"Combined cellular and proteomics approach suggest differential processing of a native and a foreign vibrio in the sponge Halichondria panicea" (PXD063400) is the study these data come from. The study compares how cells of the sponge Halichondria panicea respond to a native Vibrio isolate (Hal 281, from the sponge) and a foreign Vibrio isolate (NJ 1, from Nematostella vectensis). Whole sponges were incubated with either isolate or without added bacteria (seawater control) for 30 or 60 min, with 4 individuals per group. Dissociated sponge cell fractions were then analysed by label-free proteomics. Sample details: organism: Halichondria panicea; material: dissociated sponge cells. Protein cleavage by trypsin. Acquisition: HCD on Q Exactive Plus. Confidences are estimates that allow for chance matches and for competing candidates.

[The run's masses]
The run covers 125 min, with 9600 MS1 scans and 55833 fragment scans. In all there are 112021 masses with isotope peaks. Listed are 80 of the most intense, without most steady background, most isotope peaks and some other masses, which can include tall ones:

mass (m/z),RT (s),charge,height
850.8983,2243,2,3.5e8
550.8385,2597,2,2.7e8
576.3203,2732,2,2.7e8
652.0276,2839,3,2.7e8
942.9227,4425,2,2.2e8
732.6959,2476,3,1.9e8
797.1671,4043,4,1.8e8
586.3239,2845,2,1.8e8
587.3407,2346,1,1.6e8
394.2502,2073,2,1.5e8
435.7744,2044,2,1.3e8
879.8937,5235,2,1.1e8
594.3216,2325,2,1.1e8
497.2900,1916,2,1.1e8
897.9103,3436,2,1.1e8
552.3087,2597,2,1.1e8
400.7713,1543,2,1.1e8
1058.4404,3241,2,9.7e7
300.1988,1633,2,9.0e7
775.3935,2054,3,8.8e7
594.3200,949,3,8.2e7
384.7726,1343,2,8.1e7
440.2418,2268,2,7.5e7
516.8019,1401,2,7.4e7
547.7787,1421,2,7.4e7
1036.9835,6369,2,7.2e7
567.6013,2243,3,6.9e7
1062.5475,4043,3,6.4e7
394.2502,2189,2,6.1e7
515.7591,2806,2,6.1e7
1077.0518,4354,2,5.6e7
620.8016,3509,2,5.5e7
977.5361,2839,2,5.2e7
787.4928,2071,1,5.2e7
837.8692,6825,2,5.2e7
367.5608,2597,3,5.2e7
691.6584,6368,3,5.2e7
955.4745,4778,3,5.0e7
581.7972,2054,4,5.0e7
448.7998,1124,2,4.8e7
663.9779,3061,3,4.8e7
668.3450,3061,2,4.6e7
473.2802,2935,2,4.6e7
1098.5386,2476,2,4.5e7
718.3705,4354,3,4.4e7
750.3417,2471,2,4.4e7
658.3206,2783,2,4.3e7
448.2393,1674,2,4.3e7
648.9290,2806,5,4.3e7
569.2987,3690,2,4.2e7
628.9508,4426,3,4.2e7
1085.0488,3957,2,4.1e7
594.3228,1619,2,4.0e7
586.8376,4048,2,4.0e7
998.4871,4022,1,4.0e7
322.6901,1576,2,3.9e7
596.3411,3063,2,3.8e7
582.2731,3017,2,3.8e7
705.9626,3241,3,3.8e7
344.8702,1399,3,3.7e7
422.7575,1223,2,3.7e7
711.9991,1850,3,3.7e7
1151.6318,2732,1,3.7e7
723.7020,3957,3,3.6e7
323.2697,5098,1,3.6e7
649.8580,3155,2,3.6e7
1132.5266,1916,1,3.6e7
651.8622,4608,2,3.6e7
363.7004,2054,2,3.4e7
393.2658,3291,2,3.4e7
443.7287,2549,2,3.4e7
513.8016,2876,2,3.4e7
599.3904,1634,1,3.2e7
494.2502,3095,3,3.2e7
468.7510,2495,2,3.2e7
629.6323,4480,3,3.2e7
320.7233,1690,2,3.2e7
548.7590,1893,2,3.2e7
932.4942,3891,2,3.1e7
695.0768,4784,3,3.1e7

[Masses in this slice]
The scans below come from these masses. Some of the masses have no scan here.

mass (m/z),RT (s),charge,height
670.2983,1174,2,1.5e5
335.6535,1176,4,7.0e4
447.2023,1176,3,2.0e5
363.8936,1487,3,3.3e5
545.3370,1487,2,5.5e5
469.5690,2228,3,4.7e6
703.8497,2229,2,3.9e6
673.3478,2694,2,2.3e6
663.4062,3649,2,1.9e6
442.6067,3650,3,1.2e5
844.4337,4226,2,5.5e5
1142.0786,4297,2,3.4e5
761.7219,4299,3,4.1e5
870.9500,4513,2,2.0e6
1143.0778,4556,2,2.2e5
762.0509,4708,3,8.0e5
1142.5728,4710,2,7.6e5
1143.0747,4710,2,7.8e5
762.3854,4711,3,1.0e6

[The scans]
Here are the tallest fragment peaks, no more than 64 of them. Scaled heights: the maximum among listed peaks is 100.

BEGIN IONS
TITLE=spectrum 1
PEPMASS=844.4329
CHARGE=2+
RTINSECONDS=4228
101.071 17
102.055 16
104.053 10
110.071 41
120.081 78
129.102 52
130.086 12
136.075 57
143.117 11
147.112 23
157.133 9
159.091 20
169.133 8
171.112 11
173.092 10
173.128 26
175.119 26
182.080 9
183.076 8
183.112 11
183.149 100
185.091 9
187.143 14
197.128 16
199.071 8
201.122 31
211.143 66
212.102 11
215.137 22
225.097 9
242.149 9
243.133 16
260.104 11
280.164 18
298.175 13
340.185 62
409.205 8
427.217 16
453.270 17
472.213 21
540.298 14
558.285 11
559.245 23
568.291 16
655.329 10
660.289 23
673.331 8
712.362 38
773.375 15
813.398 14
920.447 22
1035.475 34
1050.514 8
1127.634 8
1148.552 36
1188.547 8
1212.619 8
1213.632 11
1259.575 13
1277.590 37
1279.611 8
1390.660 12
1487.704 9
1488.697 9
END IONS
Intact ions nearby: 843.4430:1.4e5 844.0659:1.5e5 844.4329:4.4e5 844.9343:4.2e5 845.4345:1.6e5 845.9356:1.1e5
Best hit: LSPIEIDFLTSHSSAA
Chance of being right: 99%
Peak assignments: imm E 102.055, imm H 110.071, imm F 120.081, a2 173.128, b2-H2O 183.112, b2 201.122, b3-H2O 280.164, b3 298.175, internal PIE 340.185, internal SPIE 427.217, internal PIEI 453.270, y5 472.213, b5 540.298, y6 559.245, internal PIEID 568.291, y7 660.289, y8 773.375, y9 920.447, y10 1035.475, y11 1148.552, y12-H2O 1259.575, y12 1277.590, y13 1390.660

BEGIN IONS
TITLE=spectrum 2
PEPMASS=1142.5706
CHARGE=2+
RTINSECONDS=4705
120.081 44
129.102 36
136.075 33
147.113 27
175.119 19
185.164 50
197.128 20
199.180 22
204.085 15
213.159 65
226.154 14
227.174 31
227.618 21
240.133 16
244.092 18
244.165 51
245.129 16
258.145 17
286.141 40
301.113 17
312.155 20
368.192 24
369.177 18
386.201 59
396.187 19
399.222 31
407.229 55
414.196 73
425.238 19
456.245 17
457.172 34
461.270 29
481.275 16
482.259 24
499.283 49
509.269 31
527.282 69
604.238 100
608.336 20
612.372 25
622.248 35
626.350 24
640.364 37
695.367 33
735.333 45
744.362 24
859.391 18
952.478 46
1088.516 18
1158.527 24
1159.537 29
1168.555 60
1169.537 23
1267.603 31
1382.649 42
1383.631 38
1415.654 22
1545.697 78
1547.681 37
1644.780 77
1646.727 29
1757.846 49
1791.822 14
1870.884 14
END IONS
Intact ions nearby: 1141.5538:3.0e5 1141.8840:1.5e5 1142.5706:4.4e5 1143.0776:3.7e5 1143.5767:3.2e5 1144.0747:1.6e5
Best hit: GAN[Deamidated]GIIIVYDVTDQESFTNVK
Chance of being right: 95%
Peak assignments: imm F 120.081, y1-H2O 129.102, imm Y 136.075, y1 147.113, b3 244.092, internal N[Deamidated]GI 286.141, b4 301.113, a5 386.201, b5-H2O 396.187, internal N[Deamidated]GII 399.222, b5 414.196, y4 461.270, a6 499.283, b6-H2O 509.269, b6 527.282, y5 608.336, a7 612.372, b7 640.364, y6 695.367, y8 952.478, y10 1168.555, y11 1267.603, y12 1382.649, y13 1545.697, y14 1644.780, y15 1757.846

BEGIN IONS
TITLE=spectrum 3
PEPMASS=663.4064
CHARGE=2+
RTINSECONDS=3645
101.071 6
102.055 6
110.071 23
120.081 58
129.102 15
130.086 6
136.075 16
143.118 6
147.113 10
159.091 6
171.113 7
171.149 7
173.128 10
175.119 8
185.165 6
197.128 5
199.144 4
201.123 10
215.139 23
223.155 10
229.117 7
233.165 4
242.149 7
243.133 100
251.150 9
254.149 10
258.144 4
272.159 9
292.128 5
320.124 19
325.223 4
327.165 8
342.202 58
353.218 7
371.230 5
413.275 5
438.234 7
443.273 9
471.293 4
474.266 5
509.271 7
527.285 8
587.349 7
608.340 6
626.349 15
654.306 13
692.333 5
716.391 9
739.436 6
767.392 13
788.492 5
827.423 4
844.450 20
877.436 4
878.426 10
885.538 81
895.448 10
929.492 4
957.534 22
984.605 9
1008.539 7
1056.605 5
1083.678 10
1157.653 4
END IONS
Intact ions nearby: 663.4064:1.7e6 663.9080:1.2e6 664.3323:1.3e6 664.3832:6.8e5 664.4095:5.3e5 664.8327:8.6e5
Best hit: IEVVPSAASLVIK
Chance of being right: 90%
Peak assignments: imm E 102.055, y1-H2O 129.102, y1-NH3 130.086, y1 147.113, a2 215.139, b2 243.133, internal ASL-H2O 254.149, internal ASL 272.159, internal PSAA 327.165, b3 342.202, internal ASLV 371.230, internal SLVI 413.275, y9^2+ 443.273, internal PSAASL 527.285, y8 788.492, y9 885.538, y10 984.605, y11 1083.678

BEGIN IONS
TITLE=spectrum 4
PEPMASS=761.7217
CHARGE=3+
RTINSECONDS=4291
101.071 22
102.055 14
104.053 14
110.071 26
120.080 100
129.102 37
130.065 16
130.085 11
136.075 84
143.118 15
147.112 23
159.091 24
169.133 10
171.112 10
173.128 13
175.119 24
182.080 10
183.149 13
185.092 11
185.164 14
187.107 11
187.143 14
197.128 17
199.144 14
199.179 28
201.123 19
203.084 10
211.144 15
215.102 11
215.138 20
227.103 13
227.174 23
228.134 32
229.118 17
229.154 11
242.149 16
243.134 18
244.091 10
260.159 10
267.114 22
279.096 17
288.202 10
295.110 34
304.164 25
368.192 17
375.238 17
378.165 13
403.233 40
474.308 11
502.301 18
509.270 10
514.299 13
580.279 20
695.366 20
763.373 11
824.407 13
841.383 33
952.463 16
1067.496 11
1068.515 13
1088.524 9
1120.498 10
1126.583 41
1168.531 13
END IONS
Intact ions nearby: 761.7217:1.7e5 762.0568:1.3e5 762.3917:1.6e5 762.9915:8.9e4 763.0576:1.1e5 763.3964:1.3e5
Against scan 2, this peptide measures about 0.98 Da lighter. Recurring here: scan 2's y1, y6, y8 and y10.
Best hit: GANGIIIVYDVTDQESFTNVK
Chance of being right: 90%
Peak assignments: a2 101.071, imm E 102.055, imm F 120.080, y1-H2O 129.102, y1-NH3 130.085, imm Y 136.075, y1 147.112, y2-NH3 229.154, internal VYD 378.165, b6-NH3 509.270, y6 695.366, y7 824.407, y8 952.463, y9 1067.496, y10 1168.531

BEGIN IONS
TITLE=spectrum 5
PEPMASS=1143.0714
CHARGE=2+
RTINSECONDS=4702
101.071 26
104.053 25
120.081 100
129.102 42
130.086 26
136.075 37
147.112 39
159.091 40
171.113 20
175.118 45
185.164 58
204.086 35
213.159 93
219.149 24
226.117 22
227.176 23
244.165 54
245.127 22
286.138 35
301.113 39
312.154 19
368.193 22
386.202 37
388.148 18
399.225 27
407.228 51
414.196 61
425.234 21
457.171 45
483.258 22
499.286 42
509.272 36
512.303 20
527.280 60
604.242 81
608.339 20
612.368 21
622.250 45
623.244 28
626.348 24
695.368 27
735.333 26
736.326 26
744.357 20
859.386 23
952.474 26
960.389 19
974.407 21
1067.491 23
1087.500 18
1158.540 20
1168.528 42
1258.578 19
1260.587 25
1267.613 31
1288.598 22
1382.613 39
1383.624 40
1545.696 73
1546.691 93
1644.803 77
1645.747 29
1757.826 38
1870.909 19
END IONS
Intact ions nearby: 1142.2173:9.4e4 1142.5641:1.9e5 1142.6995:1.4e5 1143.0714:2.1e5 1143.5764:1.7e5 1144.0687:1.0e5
Best hit: GAN[Deamidated]GIIIVYDVTDQESFTNVK as its M+1 isotope
Chance of being right: 90%
Peak assignments: a2 101.071, imm F 120.081, y1-H2O 129.102, y1-NH3 130.086, imm Y 136.075, y1 147.112, internal N[Deamidated]GI 286.138, b4 301.113, a5 386.202, internal N[Deamidated]GII 399.225, b5 414.196, a6 499.286, b6-H2O 509.272, b6 527.280, y5 608.339, y6 695.368, y8 952.474, y9 1067.491, y10 1168.528, y11 1267.613, y13 1545.696, y13 iso1 1546.691, y15 1757.826, y16 1870.909

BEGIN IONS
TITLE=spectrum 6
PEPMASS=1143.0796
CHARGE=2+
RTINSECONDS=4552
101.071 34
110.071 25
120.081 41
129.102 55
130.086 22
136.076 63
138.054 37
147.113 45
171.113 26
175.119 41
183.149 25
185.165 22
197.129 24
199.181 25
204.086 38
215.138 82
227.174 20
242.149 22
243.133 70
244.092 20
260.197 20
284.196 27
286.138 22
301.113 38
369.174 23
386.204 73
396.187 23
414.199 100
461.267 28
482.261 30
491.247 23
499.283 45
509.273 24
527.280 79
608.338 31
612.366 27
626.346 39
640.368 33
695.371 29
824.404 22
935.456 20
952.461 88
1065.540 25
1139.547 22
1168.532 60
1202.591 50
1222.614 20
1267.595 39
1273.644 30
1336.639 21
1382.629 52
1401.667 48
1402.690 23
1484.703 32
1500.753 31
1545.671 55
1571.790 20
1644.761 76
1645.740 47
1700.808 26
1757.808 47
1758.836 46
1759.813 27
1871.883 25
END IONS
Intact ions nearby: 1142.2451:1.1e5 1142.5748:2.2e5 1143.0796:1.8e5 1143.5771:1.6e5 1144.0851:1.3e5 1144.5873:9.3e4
Best hit: GAN[Deamidated]GIIIVYDVTDQESFTNVK as its M+1 isotope
Chance of being right: 90%
Peak assignments: a2 101.071, imm F 120.081, y1-H2O 129.102, y1-NH3 130.086, imm Y 136.076, y1 147.113, internal GI 171.113, internal II-CO 199.181, internal II 227.174, b3 244.092, internal GII 284.196, internal N[Deamidated]GI 286.138, b4 301.113, a5 386.204, b5-H2O 396.187, b5 414.199, y4 461.267, internal IVYD 491.247, a6 499.283, b6-H2O 509.273, b6 527.280, y5 608.338, a7 612.366, b7 640.368, y6 695.371, y7 824.404, y8-NH3 935.456, y8 952.461, y10 1168.532, y11 1267.595, y12 1382.629, y13 1545.671, y14 1644.761

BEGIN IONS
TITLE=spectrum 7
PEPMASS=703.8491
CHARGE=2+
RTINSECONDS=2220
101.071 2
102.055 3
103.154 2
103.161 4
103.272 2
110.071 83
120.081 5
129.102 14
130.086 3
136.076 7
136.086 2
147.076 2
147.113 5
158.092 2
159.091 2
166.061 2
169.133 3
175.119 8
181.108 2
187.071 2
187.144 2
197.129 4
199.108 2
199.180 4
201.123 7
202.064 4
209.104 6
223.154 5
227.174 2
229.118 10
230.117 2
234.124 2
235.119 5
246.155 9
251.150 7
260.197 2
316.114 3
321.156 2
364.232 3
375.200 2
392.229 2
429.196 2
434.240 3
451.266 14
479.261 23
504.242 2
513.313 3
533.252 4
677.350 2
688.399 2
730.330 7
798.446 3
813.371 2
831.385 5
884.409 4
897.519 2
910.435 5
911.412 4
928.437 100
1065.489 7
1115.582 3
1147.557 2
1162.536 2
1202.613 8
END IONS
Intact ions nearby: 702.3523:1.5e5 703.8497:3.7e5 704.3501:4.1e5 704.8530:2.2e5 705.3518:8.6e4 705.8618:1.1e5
Best hit: DLLHPTPEEEAR
Chance of being right: 99%
Peak assignments: imm E 102.055, imm H 110.071, y1-NH3 158.092, y1 175.119, internal PT 199.108, internal LL-CO 199.180, a2 201.123, internal LH-CO 223.154, internal LL 227.174, b2 229.118, internal HP 235.119, y2 246.155, internal LH 251.150, internal LLH 364.232, y3 375.200, a4 451.266, b4 479.261, y4 504.242, y9^2+ 533.252, y6 730.330, y7-H2O 813.371, y7 831.385, y8-H2O 910.435, y8-NH3 911.412, y8 928.437, y9 1065.489

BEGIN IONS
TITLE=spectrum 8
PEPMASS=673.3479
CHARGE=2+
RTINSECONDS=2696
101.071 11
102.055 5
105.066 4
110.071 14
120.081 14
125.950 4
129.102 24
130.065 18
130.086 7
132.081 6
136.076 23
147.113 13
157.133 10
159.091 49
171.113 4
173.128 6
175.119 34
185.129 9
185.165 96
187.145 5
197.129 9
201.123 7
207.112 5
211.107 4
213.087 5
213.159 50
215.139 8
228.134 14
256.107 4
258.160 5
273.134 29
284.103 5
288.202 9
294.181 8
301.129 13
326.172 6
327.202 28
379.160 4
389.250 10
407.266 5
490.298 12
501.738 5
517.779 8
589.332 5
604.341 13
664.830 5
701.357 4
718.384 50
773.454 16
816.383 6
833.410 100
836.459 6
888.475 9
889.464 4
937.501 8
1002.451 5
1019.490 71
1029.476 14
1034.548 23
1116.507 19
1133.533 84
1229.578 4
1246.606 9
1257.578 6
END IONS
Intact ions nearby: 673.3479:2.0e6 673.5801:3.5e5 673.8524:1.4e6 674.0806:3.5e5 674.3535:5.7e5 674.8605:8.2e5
Best hit: VLNWDNNTTIR
Chance of being right: 99%
Peak assignments: imm W 159.091, y1 175.119, a2 185.165, internal TI-CO 187.145, internal TI-H2O 197.129, b2 213.159, internal TI 215.139, internal LN 228.134, internal NW-CO 273.134, y2 288.202, internal NW 301.129, b3 327.202, y3 389.250, y4 490.298, y8-NH3^2+ 501.738, y5 604.341, precursor-NH3^2+ 664.830, y6-NH3 701.357, y6 718.384, y7-NH3 816.383, y7 833.410, y8 1019.490, y9-NH3 1116.507, y9 1133.533, y10 1246.606

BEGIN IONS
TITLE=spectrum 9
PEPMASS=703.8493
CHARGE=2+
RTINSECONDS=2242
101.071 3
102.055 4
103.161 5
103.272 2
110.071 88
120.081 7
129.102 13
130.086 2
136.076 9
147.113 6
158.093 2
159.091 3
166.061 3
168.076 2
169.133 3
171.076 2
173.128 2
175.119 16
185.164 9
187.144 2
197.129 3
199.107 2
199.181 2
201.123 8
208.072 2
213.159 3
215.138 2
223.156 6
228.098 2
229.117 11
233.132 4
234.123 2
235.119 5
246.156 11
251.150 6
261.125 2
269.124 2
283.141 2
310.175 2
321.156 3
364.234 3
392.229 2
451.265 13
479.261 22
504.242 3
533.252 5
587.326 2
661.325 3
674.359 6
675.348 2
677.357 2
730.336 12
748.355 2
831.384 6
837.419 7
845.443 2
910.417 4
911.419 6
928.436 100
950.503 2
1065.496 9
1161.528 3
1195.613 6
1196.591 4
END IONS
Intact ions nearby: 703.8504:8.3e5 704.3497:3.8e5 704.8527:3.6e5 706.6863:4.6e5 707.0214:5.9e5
Same precursor as scan 7 and at about the same time. The peaks in common include that scan's y1, y2, y4, y6, y7, y8, y9 and y9^2+.
Best hit: DLLHPTPEEEAR
Chance of being right: 99%
Peak assignments: imm E 102.055, imm H 110.071, y1-NH3 158.093, y1 175.119, internal PT 199.107, a2 201.123, internal LH-CO 223.156, b2 229.117, internal HP 235.119, y2 246.156, internal LH 251.150, internal LLH 364.234, a4 451.265, b4 479.261, y4 504.242, y9^2+ 533.252, b6 677.357, y6 730.336, y7 831.384, y8-H2O 910.417, y8 928.436, y9 1065.496

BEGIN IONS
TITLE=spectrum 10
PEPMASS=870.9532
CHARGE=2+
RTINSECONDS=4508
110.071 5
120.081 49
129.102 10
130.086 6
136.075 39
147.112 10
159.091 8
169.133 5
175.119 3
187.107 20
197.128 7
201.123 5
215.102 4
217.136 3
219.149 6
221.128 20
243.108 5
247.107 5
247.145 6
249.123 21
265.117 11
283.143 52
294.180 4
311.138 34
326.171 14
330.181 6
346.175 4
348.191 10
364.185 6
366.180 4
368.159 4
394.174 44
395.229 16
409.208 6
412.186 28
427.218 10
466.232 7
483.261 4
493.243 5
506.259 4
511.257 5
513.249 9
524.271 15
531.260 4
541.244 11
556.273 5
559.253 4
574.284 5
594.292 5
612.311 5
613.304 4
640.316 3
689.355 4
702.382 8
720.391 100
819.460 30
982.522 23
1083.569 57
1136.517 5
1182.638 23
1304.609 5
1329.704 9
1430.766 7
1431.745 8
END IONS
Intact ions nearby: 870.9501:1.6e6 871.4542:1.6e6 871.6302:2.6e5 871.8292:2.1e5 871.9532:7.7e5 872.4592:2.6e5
Best hit: FYTFVTYVPVE[Methyl]SFK
Chance of being right: 45%
Peak assignments: imm F 120.081, y1-H2O 129.102, y1-NH3 130.086, imm Y 136.075, y1 147.112, internal VP-CO 169.133, internal VP 197.128, internal VT 201.123, internal FV-CO 219.149, internal TF-CO 221.128, internal YT-H2O 247.107, internal FV 247.145, internal TF 249.123, internal YT 265.117, a2 283.143, y2 294.180, b2 311.138, internal TFV-H2O 330.181, internal TFV 348.191, y3-NH3 364.185, b3-H2O 394.174, b3 412.186, internal PVE[Methyl]S 427.218, y4-H2O 506.259, internal YTFV 511.257, y4 524.271, a4 531.260, b4-H2O 541.244, b4 559.253, internal PVE[Methyl]SF 574.284, b5-H2O 640.316, y6-H2O 702.382, y6 720.391, y7 819.460, y8 982.522, y9 1083.569, y10 1182.638, y11 1329.704

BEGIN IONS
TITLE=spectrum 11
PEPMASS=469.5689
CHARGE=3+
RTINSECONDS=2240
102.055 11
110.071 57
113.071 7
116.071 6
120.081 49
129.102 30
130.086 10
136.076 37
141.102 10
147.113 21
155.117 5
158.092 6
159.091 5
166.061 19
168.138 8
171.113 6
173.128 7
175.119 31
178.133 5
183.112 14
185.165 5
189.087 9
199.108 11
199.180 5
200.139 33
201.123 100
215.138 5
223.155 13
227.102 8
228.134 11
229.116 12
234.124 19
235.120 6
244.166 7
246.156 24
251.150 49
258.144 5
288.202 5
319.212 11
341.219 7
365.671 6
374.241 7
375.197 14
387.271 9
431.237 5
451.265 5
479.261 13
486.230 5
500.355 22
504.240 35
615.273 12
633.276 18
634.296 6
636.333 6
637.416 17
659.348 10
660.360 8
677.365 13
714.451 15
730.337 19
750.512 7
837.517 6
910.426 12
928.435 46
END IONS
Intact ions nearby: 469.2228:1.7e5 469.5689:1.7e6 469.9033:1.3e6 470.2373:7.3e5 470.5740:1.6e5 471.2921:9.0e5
Same neutral mass as scan 9, at another charge and at about the same time. Shared peaks include scan 9's b2, b4, b6, y1, y2, y4, y6 and y8.
Best hit: DLLHPTPEEEAR
Chance of being right: 99%
Peak assignments: imm E 102.055, imm H 110.071, y1-NH3 158.092, internal PT-CO 171.113, y1 175.119, internal PT 199.108, a2 201.123, internal LH-CO 223.155, internal PE 227.102, b2 229.116, internal HP 235.120, y2 246.156, internal LH 251.150, y6^2+ 365.671, y3 375.197, a4 451.265, b4 479.261, y4-H2O 486.230, y4 504.240, y5-H2O 615.273, y5 633.276, b6-H2O 659.348, b6 677.365, y6 730.337, y8-H2O 910.426, y8 928.435

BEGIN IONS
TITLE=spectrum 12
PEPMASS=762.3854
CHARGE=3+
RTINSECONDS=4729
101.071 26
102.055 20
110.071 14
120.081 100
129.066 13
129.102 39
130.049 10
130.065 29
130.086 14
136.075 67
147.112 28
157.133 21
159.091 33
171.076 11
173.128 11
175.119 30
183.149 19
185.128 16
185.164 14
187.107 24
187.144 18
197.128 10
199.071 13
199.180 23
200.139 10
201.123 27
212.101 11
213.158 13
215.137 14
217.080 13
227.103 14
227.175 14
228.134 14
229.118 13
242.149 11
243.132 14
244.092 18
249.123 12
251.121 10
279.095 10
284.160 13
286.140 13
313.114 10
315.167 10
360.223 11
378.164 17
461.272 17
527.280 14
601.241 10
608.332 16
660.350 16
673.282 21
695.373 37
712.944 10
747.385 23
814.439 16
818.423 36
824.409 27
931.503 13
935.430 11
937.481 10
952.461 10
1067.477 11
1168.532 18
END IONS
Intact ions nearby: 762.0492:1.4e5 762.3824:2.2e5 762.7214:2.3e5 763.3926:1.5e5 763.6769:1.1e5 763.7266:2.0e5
Best hit: GAN[Deamidated]GIIIVYDVTDQESFTNVK as its M+1 isotope
Chance of being right: 90%
Peak assignments: a2 101.071, imm E 102.055, imm F 120.081, b2 129.066, y1-H2O 129.102, y1-NH3 130.086, imm Y 136.075, y1 147.112, b3 244.092, internal N[Deamidated]GI 286.140, internal TNV 315.167, y3 360.223, internal VYD 378.164, y4 461.272, b6 527.280, y5 608.332, y6 695.373, y7 824.409, y8-NH3 935.430, y8 952.461, y10 1168.532

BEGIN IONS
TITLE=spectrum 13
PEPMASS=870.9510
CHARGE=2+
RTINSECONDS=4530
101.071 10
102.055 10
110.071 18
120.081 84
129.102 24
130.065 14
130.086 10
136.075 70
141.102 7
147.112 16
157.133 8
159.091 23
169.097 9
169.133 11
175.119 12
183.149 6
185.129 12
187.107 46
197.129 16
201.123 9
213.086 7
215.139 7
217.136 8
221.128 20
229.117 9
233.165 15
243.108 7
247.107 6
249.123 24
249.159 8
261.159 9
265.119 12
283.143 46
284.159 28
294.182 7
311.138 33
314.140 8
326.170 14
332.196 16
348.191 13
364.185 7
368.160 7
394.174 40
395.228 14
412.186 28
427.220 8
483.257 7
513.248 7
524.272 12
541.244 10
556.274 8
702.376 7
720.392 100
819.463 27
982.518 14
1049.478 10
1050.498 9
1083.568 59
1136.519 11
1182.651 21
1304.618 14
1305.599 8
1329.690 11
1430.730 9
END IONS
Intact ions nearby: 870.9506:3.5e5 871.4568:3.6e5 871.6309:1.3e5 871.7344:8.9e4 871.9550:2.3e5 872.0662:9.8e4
Best hit: FYTFVTYVPVE[Methyl]SFK
Chance of being right: 50%
Peak assignments: imm F 120.081, y1-H2O 129.102, y1-NH3 130.086, imm Y 136.075, y1 147.112, internal VP-CO 169.133, internal VP 197.129, internal VT 201.123, internal TF-CO 221.128, internal YT-H2O 247.107, internal TF 249.123, internal YT 265.119, a2 283.143, y2 294.182, b2 311.138, internal TFV 348.191, y3-NH3 364.185, b3-H2O 394.174, b3 412.186, internal PVE[Methyl]S 427.220, y8-NH3^2+ 483.257, y4 524.272, b4-H2O 541.244, y6-H2O 702.376, y6 720.392, y7 819.463, y8 982.518, y9 1083.568, y10 1182.651, y11 1329.690, y12 1430.730

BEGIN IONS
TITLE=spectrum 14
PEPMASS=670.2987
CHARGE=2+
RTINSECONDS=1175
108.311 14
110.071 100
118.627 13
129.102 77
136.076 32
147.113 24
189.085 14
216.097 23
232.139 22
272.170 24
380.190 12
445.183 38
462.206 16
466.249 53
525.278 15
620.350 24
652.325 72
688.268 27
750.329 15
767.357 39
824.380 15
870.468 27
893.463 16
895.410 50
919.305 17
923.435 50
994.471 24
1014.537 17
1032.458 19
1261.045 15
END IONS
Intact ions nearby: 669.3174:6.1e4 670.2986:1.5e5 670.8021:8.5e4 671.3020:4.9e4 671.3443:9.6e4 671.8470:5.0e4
Best hit: SGYHQDWPHGR
Chance of being right: 99%
Peak assignments: imm H 110.071, imm Y 136.076, y2 232.139, b4 445.183, y4 466.249, y5 652.325, b6 688.268, y6-NH3 750.329, y6 767.357, y7 895.410, y8 1032.458

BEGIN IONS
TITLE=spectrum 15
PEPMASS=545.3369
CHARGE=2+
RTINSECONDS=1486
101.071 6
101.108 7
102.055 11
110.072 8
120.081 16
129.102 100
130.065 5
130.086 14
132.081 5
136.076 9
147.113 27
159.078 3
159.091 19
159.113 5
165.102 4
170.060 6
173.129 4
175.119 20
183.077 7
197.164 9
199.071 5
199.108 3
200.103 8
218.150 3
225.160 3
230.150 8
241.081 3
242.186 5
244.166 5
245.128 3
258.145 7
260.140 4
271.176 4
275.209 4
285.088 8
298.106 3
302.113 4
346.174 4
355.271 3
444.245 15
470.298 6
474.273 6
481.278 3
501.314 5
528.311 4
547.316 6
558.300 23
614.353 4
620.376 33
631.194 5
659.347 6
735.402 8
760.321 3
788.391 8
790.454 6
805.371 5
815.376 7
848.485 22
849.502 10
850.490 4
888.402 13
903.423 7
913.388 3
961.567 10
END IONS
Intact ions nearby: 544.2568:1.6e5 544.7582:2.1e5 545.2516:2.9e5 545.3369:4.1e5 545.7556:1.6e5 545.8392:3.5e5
Best hit: KIIDPFTKK
Chance of being right: 95%
Peak assignments: a1 101.108, imm F 120.081, y1-H2O 129.102, y1-NH3 130.086, y1 147.113, b2-NH3 225.160, b2 242.186, y2 275.209, internal PFT 346.174, b3 355.271, b4 470.298, internal PFTK 474.273, y5 620.376, y6 735.402, y7 848.485, y8 961.567

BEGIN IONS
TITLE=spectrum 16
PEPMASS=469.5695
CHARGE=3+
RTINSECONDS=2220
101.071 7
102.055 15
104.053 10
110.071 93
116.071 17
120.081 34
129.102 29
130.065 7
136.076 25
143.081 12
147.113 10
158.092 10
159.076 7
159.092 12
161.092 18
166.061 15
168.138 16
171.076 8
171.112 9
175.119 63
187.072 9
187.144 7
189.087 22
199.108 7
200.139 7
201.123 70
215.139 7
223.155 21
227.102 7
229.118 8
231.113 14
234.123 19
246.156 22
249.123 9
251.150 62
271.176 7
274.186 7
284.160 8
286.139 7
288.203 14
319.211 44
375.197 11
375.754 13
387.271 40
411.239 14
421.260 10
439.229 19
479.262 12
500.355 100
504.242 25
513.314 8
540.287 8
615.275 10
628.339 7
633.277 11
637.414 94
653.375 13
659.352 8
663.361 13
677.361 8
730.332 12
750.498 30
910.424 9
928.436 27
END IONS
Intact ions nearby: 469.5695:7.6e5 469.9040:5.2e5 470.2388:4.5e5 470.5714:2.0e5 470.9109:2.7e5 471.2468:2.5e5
Same precursor as scan 11 and at about the same time. Recurring here: scan 11's b6, y1, y2, y3, y4, y5, y6 and y8.
Best hit: DLLHPTPEEEAR
Chance of being right: 99%
Peak assignments: imm E 102.055, imm H 110.071, y1-NH3 158.092, y1 175.119, a2 201.123, b2 229.118, y2 246.156, y3 375.197, b4 479.262, y4 504.242, y5-H2O 615.275, y5 633.277, b6-H2O 659.352, b6 677.361, y6 730.332, y8-H2O 910.424, y8 928.436

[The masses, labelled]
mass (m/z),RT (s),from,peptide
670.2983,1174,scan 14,SGYHQDWPHGR
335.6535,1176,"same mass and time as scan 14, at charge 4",SGYHQDWPHGR
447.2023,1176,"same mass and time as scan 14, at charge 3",SGYHQDWPHGR
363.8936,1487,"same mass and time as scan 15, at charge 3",KIIDPFTKK
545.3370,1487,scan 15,KIIDPFTKK
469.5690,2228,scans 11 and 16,DLLHPTPEEEAR
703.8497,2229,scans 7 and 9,DLLHPTPEEEAR
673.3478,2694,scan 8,VLNWDNNTTIR
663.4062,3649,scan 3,IEVVPSAASLVIK
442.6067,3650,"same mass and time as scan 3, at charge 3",IEVVPSAASLVIK
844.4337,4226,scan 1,LSPIEIDFLTSHSSAA
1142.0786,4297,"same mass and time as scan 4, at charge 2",GANGIIIVYDVTDQESFTNVK
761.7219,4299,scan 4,GANGIIIVYDVTDQESFTNVK
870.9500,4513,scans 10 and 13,FYTFVTYVPVE[Methyl]SFK (uncertain)
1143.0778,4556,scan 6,GAN[Deamidated]GIIIVYDVTDQESFTNVK as its M+1 isotope
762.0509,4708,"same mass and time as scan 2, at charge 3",GAN[Deamidated]GIIIVYDVTDQESFTNVK
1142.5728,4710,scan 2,GAN[Deamidated]GIIIVYDVTDQESFTNVK
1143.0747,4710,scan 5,GAN[Deamidated]GIIIVYDVTDQESFTNVK as its M+1 isotope
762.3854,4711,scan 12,GAN[Deamidated]GIIIVYDVTDQESFTNVK as its M+1 isotope